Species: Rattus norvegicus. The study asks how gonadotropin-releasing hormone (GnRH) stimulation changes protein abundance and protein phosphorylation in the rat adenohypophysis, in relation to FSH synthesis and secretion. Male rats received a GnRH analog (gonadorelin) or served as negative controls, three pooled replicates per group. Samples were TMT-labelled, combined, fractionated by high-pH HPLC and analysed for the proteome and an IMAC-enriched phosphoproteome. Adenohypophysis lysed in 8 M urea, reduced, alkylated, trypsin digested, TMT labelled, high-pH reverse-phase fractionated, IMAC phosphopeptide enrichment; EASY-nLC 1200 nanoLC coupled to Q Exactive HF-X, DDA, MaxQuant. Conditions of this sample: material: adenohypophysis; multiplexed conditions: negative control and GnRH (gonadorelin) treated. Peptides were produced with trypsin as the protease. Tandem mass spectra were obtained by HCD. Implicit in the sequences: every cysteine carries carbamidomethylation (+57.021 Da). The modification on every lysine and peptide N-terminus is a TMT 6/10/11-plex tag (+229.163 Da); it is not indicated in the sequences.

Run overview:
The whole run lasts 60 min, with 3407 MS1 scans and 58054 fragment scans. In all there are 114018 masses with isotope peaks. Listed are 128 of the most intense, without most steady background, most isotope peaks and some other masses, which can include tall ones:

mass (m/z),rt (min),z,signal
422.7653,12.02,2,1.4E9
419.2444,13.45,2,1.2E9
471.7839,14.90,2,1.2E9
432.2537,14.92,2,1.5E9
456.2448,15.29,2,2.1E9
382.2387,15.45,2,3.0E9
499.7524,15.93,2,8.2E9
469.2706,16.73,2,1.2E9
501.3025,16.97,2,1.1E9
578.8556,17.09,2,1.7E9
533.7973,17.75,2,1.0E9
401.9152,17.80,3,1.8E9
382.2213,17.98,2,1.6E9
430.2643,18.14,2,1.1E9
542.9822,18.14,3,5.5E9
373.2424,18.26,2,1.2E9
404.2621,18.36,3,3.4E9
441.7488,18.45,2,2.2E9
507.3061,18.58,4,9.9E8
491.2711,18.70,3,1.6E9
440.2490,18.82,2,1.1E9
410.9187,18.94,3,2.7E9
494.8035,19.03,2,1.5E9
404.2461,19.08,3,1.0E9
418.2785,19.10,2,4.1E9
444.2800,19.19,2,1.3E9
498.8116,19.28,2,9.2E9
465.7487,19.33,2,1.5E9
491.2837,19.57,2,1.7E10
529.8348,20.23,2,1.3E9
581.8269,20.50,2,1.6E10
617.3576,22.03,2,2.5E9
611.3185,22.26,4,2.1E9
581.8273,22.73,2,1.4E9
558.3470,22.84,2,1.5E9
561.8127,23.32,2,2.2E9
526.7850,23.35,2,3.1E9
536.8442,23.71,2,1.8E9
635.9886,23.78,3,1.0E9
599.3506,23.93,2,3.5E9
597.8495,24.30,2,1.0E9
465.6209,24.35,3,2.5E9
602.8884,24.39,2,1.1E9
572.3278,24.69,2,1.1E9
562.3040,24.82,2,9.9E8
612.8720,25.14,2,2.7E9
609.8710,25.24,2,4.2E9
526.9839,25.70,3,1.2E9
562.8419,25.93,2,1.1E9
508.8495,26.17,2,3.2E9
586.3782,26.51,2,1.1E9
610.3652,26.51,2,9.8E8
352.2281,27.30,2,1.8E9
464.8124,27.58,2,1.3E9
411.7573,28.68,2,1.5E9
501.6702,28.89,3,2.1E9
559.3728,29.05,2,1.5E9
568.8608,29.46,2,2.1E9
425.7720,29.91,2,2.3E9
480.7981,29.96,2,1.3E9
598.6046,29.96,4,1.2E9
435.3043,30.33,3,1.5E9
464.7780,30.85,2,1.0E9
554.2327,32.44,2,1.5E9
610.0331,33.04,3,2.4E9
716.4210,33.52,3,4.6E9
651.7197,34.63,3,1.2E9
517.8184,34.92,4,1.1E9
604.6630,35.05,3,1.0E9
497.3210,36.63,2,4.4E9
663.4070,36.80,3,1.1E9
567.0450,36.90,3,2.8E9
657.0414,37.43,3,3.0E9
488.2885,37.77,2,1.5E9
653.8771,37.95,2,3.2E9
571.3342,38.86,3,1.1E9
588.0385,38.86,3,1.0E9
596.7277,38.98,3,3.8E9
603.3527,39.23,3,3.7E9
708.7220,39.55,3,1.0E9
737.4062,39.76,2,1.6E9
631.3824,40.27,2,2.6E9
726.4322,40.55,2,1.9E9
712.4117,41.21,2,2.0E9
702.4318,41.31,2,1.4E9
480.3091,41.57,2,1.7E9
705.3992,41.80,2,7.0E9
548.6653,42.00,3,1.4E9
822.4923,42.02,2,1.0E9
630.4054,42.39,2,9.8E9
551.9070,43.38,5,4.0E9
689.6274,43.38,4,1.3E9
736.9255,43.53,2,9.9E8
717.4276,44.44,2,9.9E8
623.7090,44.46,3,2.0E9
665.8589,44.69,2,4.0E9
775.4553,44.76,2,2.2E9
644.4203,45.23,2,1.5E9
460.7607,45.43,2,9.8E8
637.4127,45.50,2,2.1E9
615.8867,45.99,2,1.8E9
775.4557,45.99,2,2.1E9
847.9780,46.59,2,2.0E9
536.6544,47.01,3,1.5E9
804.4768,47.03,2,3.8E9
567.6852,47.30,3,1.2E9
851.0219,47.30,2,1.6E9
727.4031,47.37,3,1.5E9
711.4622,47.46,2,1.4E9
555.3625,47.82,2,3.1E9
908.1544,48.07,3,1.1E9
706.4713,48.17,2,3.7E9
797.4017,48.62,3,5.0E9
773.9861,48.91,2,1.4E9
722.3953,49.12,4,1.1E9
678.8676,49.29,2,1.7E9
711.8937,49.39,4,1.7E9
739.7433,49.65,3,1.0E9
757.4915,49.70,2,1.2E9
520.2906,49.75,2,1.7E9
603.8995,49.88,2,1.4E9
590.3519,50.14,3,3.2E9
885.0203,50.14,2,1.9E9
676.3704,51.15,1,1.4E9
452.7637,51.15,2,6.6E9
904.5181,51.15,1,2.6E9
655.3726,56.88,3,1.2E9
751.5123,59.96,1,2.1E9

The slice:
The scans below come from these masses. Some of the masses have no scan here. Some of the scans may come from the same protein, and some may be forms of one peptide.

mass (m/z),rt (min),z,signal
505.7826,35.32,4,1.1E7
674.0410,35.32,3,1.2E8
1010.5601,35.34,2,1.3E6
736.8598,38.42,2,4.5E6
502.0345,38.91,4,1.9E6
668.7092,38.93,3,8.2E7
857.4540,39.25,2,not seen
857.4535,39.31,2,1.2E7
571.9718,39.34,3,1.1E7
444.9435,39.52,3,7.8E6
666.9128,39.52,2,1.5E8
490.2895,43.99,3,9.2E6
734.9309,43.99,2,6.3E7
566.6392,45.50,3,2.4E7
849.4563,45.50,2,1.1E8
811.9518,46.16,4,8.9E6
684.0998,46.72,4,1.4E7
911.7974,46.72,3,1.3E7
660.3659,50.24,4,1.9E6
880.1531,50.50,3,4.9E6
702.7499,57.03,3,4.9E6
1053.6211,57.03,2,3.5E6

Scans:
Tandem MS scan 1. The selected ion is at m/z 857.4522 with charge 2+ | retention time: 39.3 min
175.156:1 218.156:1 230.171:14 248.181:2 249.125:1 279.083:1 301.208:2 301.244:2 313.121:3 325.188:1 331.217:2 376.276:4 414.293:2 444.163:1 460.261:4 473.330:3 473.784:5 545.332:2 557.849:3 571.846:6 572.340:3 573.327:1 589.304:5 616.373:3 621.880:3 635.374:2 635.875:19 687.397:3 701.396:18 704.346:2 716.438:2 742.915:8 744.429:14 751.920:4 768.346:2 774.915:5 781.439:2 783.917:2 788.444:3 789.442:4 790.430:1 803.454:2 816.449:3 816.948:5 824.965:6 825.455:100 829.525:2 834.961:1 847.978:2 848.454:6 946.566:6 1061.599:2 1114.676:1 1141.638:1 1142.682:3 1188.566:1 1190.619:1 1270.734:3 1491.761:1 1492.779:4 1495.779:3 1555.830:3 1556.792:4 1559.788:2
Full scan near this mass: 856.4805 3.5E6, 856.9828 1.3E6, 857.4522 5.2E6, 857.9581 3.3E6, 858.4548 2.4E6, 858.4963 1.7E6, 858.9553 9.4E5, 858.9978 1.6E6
Annotated peaks: 313.12 (y2+), 444.16 (y3+), 768.35 (y6+), 331.22 (b1+), 460.26 (b2+), 589.30 (b3+), 946.57 (b4+), 1142.68 (b6+), 571.85 (b6++), 1270.73 (b7+), 635.88 (b7++), 701.40 (b8++), 774.92 (b9++), 249.13 (y2-CH4SO+), 704.35 (y6-CH4SO+), 1061.60 (y7-CH4SO+), 825.46 (prec-CH4SO++), 848.45 (prec-H2O++), 325.19 (int. PVQ), 230.17 (intact tag)
Suggested sequence: TEEKPVQMM(ox)F
Confidence in the match: secure, 99%

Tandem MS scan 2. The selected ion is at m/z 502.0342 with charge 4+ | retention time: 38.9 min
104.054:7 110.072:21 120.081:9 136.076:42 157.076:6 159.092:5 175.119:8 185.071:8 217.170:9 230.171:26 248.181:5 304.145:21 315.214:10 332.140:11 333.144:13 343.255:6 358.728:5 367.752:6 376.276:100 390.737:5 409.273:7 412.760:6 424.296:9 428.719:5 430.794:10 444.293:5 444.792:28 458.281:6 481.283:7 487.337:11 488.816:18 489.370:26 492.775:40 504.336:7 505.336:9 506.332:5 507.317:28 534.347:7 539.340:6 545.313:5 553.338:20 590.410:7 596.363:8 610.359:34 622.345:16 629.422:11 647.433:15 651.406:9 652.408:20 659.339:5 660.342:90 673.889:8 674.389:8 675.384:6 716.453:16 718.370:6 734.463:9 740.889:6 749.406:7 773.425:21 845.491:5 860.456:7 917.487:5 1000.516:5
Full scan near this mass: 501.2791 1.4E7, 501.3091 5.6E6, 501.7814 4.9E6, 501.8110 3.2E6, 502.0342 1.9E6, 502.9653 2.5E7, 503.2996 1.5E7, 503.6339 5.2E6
Annotated peaks: 376.28 (y1+), 507.32 (y2+), 622.35 (y3+), 367.75 (b2++), 424.30 (b3++), 488.82 (b4++), 553.34 (b5++), 610.36 (b6++), 749.41 (b8++), 740.89 (b8-NH3++), 104.05 (imm(M)), 120.08 (imm(F)), 136.08 (imm(Y)), 230.17 (intact tag)
Suggested sequence: FKLEENYDMK selected as M+1
Confidence in the match: secure, 99%

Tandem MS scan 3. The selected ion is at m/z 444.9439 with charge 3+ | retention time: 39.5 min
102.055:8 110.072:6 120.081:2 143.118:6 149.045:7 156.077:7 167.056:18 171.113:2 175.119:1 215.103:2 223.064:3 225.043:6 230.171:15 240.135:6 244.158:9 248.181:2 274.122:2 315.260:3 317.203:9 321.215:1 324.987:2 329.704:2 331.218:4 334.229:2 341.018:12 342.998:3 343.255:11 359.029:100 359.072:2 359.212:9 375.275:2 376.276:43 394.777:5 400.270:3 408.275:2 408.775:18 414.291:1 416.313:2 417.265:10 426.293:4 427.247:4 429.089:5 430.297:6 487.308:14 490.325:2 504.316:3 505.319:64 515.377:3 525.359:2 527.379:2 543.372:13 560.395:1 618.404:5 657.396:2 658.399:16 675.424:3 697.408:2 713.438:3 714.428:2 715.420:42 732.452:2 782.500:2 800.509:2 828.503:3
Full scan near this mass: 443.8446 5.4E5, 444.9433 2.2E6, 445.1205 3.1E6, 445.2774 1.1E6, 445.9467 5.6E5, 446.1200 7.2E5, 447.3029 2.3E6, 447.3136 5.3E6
Annotated peaks: 376.28 (y1+), 505.32 (y2+), 618.40 (y3+), 675.42 (y4+), 343.26 (b1+), 543.37 (b3+), 658.40 (b4+), 715.42 (b5+), 828.50 (b6+), 487.31 (y2-H2O+), 244.16 (y2-H2O++), 329.70 (y4-NH3++), 426.29 (b2-H2O+), 525.36 (b3-H2O+), 697.41 (b5-H2O+), 315.26 (a1+), 515.38 (a3+), 800.51 (a6+), 143.12 (int. GL-CO), 171.11 (int. GL), 215.10 (int. VD), 102.06 (imm(E)), 230.17 (intact tag)
Suggested sequence: LTVDGLEK
Confidence in the match: secure, 99%

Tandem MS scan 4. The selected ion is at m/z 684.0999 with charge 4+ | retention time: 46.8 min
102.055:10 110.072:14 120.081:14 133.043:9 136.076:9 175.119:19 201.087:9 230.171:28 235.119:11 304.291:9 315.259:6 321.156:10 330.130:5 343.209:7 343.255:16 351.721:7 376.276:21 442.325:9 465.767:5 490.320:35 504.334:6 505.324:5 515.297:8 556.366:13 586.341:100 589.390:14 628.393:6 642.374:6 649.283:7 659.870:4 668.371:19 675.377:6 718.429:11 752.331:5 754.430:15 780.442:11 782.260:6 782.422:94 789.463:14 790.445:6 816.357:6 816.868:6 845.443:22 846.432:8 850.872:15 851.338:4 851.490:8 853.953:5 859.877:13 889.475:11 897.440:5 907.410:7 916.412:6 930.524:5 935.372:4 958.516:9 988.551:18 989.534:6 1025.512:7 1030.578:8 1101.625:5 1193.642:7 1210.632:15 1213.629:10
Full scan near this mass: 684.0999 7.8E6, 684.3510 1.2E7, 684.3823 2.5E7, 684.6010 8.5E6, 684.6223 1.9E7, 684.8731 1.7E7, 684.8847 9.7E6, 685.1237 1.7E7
Annotated peaks: 376.28 (y1+), 490.32 (y2+), 589.39 (y3+), 718.43 (y4+), 789.46 (y5+), 649.28 (b4+), 935.37 (b8+), 752.33 (b13++), 816.36 (b14++), 859.88 (b15++), 916.41 (b16++), 850.87 (b15-H2O++), 907.41 (b16-H2O++), 102.06 (imm(E)), 110.07 (imm(H)), 120.08 (imm(F)), 133.04 (imm(C(cam))), 230.17 (intact tag)
Suggested sequence: CSGN(deam)GGGDVHQGFQSLLAEVNK
Confidence in the match: probable, 95%

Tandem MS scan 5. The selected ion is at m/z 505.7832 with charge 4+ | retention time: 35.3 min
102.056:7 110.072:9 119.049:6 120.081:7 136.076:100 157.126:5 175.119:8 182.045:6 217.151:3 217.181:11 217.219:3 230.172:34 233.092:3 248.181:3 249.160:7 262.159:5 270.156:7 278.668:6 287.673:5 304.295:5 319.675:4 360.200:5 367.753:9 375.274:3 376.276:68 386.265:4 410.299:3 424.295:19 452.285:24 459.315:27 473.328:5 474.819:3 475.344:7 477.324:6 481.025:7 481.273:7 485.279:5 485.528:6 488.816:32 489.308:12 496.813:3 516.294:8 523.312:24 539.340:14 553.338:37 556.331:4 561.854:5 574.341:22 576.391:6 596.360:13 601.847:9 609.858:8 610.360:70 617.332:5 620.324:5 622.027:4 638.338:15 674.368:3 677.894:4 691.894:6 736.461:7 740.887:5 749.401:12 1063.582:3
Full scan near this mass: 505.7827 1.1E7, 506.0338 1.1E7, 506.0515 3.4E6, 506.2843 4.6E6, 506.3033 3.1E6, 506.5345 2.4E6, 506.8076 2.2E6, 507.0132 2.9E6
Annotated peaks: 376.28 (y1+), 523.31 (y2+), 262.16 (y2++), 638.34 (y3+), 319.68 (y3++), 367.75 (b2++), 424.30 (b3++), 488.82 (b4++), 553.34 (b5++), 610.36 (b6++), 691.89 (b7++), 749.40 (b8++), 459.32 (y2-CH4SO+), 574.34 (y3-CH4SO+), 620.32 (y3-H2O+), 287.67 (y3-CH4SO++), 601.85 (b6-NH3++), 740.89 (b8-NH3++), 102.06 (imm(E)), 120.08 (imm(F)), 136.08 (imm(Y)), 230.17 (intact tag)
Suggested sequence: FKLEENYDM(ox)K
Confidence in the match: secure, 99%

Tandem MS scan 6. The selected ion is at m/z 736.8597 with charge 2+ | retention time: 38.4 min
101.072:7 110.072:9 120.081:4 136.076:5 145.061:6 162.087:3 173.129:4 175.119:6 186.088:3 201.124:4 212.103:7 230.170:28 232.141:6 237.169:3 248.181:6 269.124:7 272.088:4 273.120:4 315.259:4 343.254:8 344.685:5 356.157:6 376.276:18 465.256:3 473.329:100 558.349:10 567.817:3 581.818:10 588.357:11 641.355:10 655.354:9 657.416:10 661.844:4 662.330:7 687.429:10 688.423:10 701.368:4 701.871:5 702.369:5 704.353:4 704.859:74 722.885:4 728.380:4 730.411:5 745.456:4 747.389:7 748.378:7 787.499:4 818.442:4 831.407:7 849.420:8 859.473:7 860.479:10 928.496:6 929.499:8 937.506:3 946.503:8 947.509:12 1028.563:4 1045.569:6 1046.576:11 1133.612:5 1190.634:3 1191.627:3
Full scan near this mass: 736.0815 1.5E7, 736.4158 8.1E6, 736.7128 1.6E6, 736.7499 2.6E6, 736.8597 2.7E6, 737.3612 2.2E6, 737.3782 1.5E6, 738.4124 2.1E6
Annotated peaks: 175.12 (y1+), 232.14 (y2+), 343.25 (b1+), 747.39 (b5+), 662.33 (y6-CH4SO+), 315.26 (a1+), 704.86 (prec-CH4SO++), 120.08 (imm(F)), 230.17 (intact tag)
Suggested sequence: LGMTDAFM(ox)EGR
Confidence in the match: probable, 90%
Probably mixed in: LSQVSDSVSGQTVVDPK [z=3] - 376.28 (y1+), 473.33 (y2+), 558.35 (b3+), 588.36 (y3+), 657.42 (b4+), 687.43 (y4+), 859.47 (b6+), 946.50 (b7+), 1045.57 (b8+)

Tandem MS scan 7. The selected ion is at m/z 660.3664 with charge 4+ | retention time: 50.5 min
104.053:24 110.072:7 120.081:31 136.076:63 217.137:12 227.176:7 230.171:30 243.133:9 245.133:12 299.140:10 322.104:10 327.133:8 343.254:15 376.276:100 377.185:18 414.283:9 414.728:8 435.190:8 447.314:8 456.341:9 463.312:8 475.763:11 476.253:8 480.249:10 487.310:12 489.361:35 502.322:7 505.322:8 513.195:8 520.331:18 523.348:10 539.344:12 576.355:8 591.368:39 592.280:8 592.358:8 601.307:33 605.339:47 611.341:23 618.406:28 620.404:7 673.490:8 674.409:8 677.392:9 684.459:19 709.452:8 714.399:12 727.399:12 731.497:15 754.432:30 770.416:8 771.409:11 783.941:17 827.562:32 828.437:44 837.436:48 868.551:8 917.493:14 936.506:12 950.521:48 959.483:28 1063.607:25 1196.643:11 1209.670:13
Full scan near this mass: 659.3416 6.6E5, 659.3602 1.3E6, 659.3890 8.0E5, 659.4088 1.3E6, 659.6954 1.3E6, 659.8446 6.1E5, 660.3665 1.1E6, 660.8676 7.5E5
Annotated peaks: 376.28 (y1+), 489.36 (y2+), 618.41 (y3+), 731.50 (y4+), 868.55 (y5+), 1209.67 (y8+), 605.34 (y8++), 727.40 (y10++), 783.94 (y11++), 601.31 (b4+), 714.40 (b5+), 828.44 (b6+), 959.48 (b7+), 104.05 (imm(M)), 110.07 (imm(H)), 230.17 (intact tag)
Suggested sequence: AGNELNMIIMLPDEHIELK
Confidence in the match: secure, 99%

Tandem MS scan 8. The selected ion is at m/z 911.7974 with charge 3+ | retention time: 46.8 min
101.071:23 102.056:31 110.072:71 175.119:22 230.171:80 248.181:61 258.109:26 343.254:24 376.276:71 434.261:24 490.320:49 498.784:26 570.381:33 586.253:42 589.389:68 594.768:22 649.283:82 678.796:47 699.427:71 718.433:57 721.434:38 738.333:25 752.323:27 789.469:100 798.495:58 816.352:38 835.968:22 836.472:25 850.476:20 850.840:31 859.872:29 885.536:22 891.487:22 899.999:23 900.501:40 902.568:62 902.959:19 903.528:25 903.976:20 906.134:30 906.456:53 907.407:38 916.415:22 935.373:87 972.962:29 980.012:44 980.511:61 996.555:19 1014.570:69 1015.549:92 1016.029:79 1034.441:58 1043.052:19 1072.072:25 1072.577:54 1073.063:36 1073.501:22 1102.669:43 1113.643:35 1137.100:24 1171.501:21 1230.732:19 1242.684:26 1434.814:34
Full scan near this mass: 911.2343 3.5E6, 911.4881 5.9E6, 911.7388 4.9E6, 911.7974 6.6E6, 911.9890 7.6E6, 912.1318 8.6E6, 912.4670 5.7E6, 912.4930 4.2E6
Same neutral mass as scan 4, at another charge and at about the same time. The peaks in common include that scan's b14++, b15++, b16++, y1+, y2+, y3+, y4+ and y5+.
Annotated peaks: 376.28 (y1+), 490.32 (y2+), 589.39 (y3+), 718.43 (y4+), 789.47 (y5+), 1102.67 (y8+), 1230.73 (y9+), 1434.81 (y11+), 850.48 (y13++), 900.00 (y14++), 1043.05 (y18++), 649.28 (b4+), 935.37 (b8+), 1034.44 (b9+), 1171.50 (b10+), 586.25 (b10++), 678.80 (b12++), 752.32 (b13++), 816.35 (b14++), 859.87 (b15++), 916.42 (b16++), 972.96 (b17++), 885.54 (y6-NH3+), 891.49 (y14-NH3++), 907.41 (b16-H2O++), 101.07 (imm(Q)), 102.06 (imm(E)), 110.07 (imm(H)), 230.17 (intact tag), 900.50 (y14++ 13C)
Suggested sequence: CSGN(deam)GGGDVHQGFQSLLAEVNK
Confidence in the match: secure, 98%

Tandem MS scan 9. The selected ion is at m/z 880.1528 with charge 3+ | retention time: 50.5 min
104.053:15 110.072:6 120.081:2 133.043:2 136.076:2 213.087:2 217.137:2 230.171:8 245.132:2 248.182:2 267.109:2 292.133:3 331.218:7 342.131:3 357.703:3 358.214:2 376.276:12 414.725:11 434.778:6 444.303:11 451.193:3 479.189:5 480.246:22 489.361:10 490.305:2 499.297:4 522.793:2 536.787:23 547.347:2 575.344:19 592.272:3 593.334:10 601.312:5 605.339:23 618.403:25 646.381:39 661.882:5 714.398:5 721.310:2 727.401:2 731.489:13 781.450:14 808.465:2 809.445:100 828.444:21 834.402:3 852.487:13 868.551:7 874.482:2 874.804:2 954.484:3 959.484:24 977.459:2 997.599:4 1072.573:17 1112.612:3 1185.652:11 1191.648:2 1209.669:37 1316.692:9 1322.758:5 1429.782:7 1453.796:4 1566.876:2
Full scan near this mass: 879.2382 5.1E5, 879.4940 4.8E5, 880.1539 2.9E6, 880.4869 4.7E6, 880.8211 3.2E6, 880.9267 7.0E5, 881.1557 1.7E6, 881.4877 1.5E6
Same neutral mass as scan 7, in a different charge state and at about the same time. The peaks in common include that scan's y1+, y2+, y3+, y4+, y5+, y8+, y8++ and y10++.
Annotated peaks: 376.28 (y1+), 489.36 (y2+), 618.40 (y3+), 731.49 (y4+), 868.55 (y5+), 434.78 (y5++), 997.60 (y6+), 499.30 (y6++), 1112.61 (y7+), 1209.67 (y8+), 605.34 (y8++), 1322.76 (y9+), 661.88 (y9++), 1453.80 (y10+), 727.40 (y10++), 1566.88 (y11+), 601.31 (b4+), 714.40 (b5+), 828.44 (b6+), 959.48 (b7+), 1072.57 (b8+), 1185.65 (b9+), 1316.69 (b10+), 1429.78 (b11+), 954.48 (b15++), 1191.65 (y8-H2O+), 874.48 (prec-NH3+++), 213.09 (int. PD), 217.14 (int. MI-CO), 245.13 (int. MI), 267.11 (int. EH), 342.13 (int. PDE), 479.19 (int. PDEH), 592.27 (int. PDEHI), 104.05 (imm(M)), 110.07 (imm(H)), 230.17 (intact tag)
Suggested sequence: AGNELNMIIMLPDEHIELK
Confidence in the match: secure, 99%

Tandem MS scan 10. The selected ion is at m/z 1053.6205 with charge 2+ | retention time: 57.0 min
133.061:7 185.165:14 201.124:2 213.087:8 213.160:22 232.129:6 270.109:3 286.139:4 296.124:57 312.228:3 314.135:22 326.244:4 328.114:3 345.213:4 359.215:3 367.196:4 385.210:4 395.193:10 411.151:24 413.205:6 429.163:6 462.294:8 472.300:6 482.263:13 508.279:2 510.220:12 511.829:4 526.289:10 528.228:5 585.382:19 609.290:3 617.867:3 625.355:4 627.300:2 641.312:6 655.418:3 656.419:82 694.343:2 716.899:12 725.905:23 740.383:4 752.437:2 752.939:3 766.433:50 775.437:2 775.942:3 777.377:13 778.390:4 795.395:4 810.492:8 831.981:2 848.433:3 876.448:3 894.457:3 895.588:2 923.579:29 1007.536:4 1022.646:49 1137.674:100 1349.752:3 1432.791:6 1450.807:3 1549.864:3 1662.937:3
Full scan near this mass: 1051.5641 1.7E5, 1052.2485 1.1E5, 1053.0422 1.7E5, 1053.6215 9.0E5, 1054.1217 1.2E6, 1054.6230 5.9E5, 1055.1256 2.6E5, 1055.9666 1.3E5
Annotated peaks: 133.06 (y1+), 232.13 (y2+), 345.21 (y3+), 359.22 (b1+), 472.30 (b2+), 585.38 (b3+), 656.42 (b4+), 810.49 (b6+), 923.58 (b7+), 1022.65 (b8+), 1137.67 (b9+), 1349.75 (b11+), 1450.81 (b12+), 1549.86 (b13+), 1662.94 (b14+), 1432.79 (b12-H2O+), 895.59 (a7+), 185.17 (int. IV-CO), 201.12 (int. TV), 213.09 (int. DP), 213.16 (int. IV), 296.12 (int. PDT-H2O), 312.23 (int. VLV), 314.14 (int. PDT), 326.24 (int. LVL), 328.11 (int. DPD), 385.21 (int. GIVD), 413.21 (int. PDTV), 429.16 (int. DPDT), 482.26 (int. PGIVD), 526.29 (int. PDTVL), 625.36 (int. PDTVLV)
Suggested sequence: ELLAPGIVDPDTVLVLVN
Confidence in the match: secure, 99%

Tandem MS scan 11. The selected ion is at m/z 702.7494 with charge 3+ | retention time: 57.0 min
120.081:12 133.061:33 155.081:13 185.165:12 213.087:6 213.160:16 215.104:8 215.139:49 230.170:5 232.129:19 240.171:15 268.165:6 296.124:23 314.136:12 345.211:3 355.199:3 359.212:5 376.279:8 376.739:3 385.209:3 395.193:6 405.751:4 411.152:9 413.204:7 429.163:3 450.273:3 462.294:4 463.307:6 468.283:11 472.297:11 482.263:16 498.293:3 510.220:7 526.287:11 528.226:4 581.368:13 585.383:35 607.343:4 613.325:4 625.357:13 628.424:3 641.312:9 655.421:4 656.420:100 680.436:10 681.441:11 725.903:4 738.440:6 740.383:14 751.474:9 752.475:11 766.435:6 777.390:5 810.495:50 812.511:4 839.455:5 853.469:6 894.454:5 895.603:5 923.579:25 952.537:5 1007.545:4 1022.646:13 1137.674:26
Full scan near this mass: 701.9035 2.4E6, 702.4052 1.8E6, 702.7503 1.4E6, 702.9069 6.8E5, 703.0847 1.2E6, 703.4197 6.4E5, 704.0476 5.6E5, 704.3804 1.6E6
The same neutral mass as scan 10, at another charge and at about the same time. The peaks in common include scan 10's b4+, b6+, b7+, b8+, b9+, y1+, y2+ and y3+.
Annotated peaks: 133.06 (y1+), 232.13 (y2+), 345.21 (y3+), 359.21 (b1+), 472.30 (b2+), 585.38 (b3+), 656.42 (b4+), 810.50 (b6+), 923.58 (b7+), 1022.65 (b8+), 1137.67 (b9+), 215.10 (y2-NH3+), 952.54 (y9-NH3+), 628.42 (a4+), 155.08 (int. PG), 185.17 (int. IV-CO), 213.09 (int. DP), 213.16 (int. IV), 268.17 (int. PGI), 296.12 (int. PDT-H2O), 314.14 (int. PDT), 385.21 (int. GIVD), 413.20 (int. PDTV), 429.16 (int. DPDT), 482.26 (int. PGIVD), 526.29 (int. PDTVL), 625.36 (int. PDTVLV), 230.17 (intact tag)
Suggested sequence: ELLAPGIVDPDTVLVLVN
Confidence in the match: secure, 99%

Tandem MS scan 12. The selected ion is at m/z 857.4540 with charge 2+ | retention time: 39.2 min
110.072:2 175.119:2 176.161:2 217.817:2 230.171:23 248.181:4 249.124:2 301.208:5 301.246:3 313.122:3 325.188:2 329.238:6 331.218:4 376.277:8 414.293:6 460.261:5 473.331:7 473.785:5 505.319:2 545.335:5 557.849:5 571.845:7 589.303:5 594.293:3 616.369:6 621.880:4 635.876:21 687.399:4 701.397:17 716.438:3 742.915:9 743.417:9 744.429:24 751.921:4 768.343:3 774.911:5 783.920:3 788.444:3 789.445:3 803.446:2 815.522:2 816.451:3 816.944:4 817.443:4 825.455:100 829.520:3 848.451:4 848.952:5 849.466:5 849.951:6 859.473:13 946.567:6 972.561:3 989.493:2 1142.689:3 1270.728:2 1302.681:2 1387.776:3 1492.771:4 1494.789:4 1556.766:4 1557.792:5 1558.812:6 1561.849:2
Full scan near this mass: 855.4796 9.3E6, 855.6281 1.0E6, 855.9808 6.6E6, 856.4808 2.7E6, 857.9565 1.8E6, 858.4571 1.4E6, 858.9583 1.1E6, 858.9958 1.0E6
Same precursor as scan 1 and at about the same time. Recurring here: that scan's b4+, b6+, b6++, b7++, b8++, b9++, y2+ and y6+.
Annotated peaks: 313.12 (y2+), 768.34 (y6+), 331.22 (b1+), 460.26 (b2+), 589.30 (b3+), 946.57 (b4+), 1142.69 (b6+), 571.85 (b6++), 635.88 (b7++), 701.40 (b8++), 774.91 (b9++), 249.12 (y2-CH4SO+), 825.46 (prec-CH4SO++), 848.45 (prec-H2O++), 325.19 (int. PVQ), 230.17 (intact tag), 848.95 (prec-H2O++ 13C)
Suggested sequence: TEEKPVQMM(ox)F
Confidence in the match: secure, 99%

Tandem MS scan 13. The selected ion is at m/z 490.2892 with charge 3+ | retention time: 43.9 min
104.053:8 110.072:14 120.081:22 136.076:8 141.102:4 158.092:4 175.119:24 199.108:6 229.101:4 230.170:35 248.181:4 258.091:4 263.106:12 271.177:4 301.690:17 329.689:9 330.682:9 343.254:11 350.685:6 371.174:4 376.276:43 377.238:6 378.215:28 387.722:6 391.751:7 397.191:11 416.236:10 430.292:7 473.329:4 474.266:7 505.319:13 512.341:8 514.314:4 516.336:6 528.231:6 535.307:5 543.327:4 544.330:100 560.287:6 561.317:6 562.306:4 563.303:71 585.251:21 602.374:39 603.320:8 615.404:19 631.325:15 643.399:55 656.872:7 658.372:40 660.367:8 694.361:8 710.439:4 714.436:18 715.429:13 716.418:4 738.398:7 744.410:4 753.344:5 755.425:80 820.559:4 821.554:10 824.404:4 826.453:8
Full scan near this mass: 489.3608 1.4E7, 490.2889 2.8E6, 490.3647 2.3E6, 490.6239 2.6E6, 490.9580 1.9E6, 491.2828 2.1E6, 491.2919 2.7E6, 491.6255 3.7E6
Annotated peaks: 175.12 (y1+), 561.32 (y4+), 658.37 (y5+), 329.69 (y5++), 755.43 (y6+), 378.22 (y6++), 826.45 (y7+), 343.25 (b1+), 430.29 (b2+), 544.33 (b3+), 643.40 (b4+), 714.44 (b5+), 158.09 (y1-NH3+), 271.18 (y2-NH3+), 738.40 (y6-NH3+), 516.34 (a3+), 615.40 (a4+), 258.09 (int. PC), 371.17 (int. PCI), 230.17 (intact tag)
Suggested sequence: LSNVAPPCILR
Confidence in the match: secure, 99%

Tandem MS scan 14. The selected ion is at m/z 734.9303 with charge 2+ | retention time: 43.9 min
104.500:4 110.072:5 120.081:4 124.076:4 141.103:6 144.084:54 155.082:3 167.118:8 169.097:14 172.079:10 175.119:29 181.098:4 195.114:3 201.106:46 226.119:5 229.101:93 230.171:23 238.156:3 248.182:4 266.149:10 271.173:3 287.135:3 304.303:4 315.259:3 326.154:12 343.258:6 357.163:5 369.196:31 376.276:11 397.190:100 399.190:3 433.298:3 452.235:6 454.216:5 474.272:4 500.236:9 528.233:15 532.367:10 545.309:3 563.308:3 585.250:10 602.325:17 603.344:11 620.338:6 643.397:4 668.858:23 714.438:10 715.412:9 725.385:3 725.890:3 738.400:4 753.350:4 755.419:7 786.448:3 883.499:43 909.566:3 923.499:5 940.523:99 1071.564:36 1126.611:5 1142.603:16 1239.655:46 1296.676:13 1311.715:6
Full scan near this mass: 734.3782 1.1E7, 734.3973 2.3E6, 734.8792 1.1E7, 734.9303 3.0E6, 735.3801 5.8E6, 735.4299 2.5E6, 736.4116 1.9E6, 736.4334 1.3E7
Same neutral mass as scan 13, in a different charge state and at about the same time. Shared peaks include scan 13's b1+, b4+, b5+, y1+ and y6+.
Annotated peaks: 175.12 (y1+), 755.42 (y6+), 1126.61 (y10+), 343.26 (b1+), 643.40 (b4+), 714.44 (b5+), 271.17 (y2-NH3+), 738.40 (y6-NH3+), 315.26 (a1+), 230.17 (intact tag)
Suggested sequence: LSNVAPPCILR
Confidence in the match: probable, 90%

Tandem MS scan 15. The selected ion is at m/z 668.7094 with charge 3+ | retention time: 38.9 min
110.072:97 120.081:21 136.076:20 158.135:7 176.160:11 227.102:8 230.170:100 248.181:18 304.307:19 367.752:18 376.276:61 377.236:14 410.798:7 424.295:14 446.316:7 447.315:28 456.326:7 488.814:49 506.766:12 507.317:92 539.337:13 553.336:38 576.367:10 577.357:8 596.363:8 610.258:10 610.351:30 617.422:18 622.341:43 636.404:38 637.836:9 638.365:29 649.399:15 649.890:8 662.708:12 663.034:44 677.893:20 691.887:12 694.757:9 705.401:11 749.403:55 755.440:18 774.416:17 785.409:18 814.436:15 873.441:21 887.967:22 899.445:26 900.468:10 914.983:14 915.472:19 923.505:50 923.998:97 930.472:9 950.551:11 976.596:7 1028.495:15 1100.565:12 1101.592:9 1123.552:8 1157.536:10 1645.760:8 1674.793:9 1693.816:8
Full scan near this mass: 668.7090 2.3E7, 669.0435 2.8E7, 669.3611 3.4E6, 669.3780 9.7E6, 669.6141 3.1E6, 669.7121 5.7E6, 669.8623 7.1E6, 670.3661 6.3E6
Compared with scan 5, this peptide measures about 16.00 Da lighter. Recurring here: that scan's b2++, b3++, b4++, b5++, b6++, b7++, b8++ and y1+. Moved by the same mass: scan 5's y2+ to 507.32, y3+ to 622.34.
Annotated peaks: 376.28 (y1+), 507.32 (y2+), 622.34 (y3+), 785.41 (y4+), 899.45 (y5+), 1028.50 (y6+), 1157.54 (y7+), 814.44 (y9++), 377.24 (b1+), 367.75 (b2++), 424.30 (b3++), 488.81 (b4++), 553.34 (b5++), 610.35 (b6++), 691.89 (b7++), 749.40 (b8++), 662.71 (prec-H2O+++), 663.03 (prec-NH3+++), 120.08 (imm(F)), 136.08 (imm(Y)), 230.17 (intact tag)
Suggested sequence: FKLEENYDMK
Confidence in the match: secure, 99%

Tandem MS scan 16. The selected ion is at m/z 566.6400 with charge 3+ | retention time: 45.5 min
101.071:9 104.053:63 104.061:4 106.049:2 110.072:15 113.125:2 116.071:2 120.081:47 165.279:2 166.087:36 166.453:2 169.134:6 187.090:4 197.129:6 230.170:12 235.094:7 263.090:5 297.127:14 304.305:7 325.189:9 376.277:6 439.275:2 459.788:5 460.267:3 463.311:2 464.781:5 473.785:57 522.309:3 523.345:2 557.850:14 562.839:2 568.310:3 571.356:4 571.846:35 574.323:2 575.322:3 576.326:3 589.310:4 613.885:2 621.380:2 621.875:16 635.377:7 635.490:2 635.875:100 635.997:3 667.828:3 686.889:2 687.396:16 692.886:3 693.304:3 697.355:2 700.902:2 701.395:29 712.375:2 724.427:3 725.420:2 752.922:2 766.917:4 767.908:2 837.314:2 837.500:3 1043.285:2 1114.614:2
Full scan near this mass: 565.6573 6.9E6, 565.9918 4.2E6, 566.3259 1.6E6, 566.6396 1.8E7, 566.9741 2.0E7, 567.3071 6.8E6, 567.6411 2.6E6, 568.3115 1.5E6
Against scan 1, the neutral mass is about 15.99 Da lighter. The peaks in common include scan 1's b3+, b6++, b7++ and b8++. Moved by the same mass, divided by the ion's charge: scan 1's b9++ to 766.92, y2+ to 297.13.
Annotated peaks: 166.09 (y1+), 297.13 (y2+), 589.31 (b3+), 473.79 (b4++), 522.31 (b5++), 571.85 (b6++), 635.88 (b7++), 701.40 (b8++), 766.92 (b9++), 464.78 (b4-H2O++), 562.84 (b6-H2O++), 692.89 (b8-NH3++), 169.13 (int. PV-CO), 197.13 (int. PV), 235.09 (int. MM-CO), 263.09 (int. MM), 325.19 (int. PVQ), 101.07 (imm(Q)), 104.05 (imm(M)), 120.08 (imm(F)), 230.17 (intact tag)
Suggested sequence: TEEKPVQMMF
Confidence in the match: secure, 99%

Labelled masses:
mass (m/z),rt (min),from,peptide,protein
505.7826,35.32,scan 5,FKLEENYDM(ox)K,Serpinb6a
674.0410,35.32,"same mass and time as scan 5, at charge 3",FKLEENYDM(ox)K,Serpinb6a
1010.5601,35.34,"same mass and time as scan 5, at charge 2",FKLEENYDM(ox)K,Serpinb6a
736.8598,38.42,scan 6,LGMTDAFM(ox)EGR,Serpinb6a
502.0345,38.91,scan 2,FKLEENYDMK selected as M+1,Serpinb6a
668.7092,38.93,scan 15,FKLEENYDMK,Serpinb6a
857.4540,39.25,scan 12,TEEKPVQMM(ox)F,Serpinb6a
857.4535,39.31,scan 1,TEEKPVQMM(ox)F,Serpinb6a
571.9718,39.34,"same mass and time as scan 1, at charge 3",TEEKPVQMM(ox)F,Serpinb6a
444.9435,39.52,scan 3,LTVDGLEK,Mapre3
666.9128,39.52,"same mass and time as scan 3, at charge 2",LTVDGLEK,Mapre3
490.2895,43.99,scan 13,LSNVAPPCILR,Mapre3
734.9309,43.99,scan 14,LSNVAPPCILR,Mapre3
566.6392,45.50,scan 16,TEEKPVQMMF,Serpinb6a
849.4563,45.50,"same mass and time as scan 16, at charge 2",TEEKPVQMMF,Serpinb6a
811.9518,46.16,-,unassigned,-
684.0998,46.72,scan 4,CSGN(deam)GGGDVHQGFQSLLAEVNK,Serpinb6a
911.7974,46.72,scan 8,CSGN(deam)GGGDVHQGFQSLLAEVNK,Serpinb6a
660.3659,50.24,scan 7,AGNELNMIIMLPDEHIELK,Serpinb6a
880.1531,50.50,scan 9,AGNELNMIIMLPDEHIELK,Serpinb6a
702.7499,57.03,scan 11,ELLAPGIVDPDTVLVLVN,Serpinb6a
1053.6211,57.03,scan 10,ELLAPGIVDPDTVLVLVN,Serpinb6a

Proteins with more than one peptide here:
- Scans 1, 2, 4, 5, 6, 7, 8, 9, 10, 11, 12, 15 and 16: 6 peptides of Serpin B6 (Serpinb6a, A0ABK0LM84). These scans cover residues 126-147, 214-231, 258-267, 290-308, 340-349 and 355-365 of its 443 residues.
- Scans 3, 13 and 14: 2 peptides of Microtubule-associated protein RP/EB family member 3 (Mapre3, Q5XIT1). These scans cover residues 175-185 and 214-221 of its 281 residues.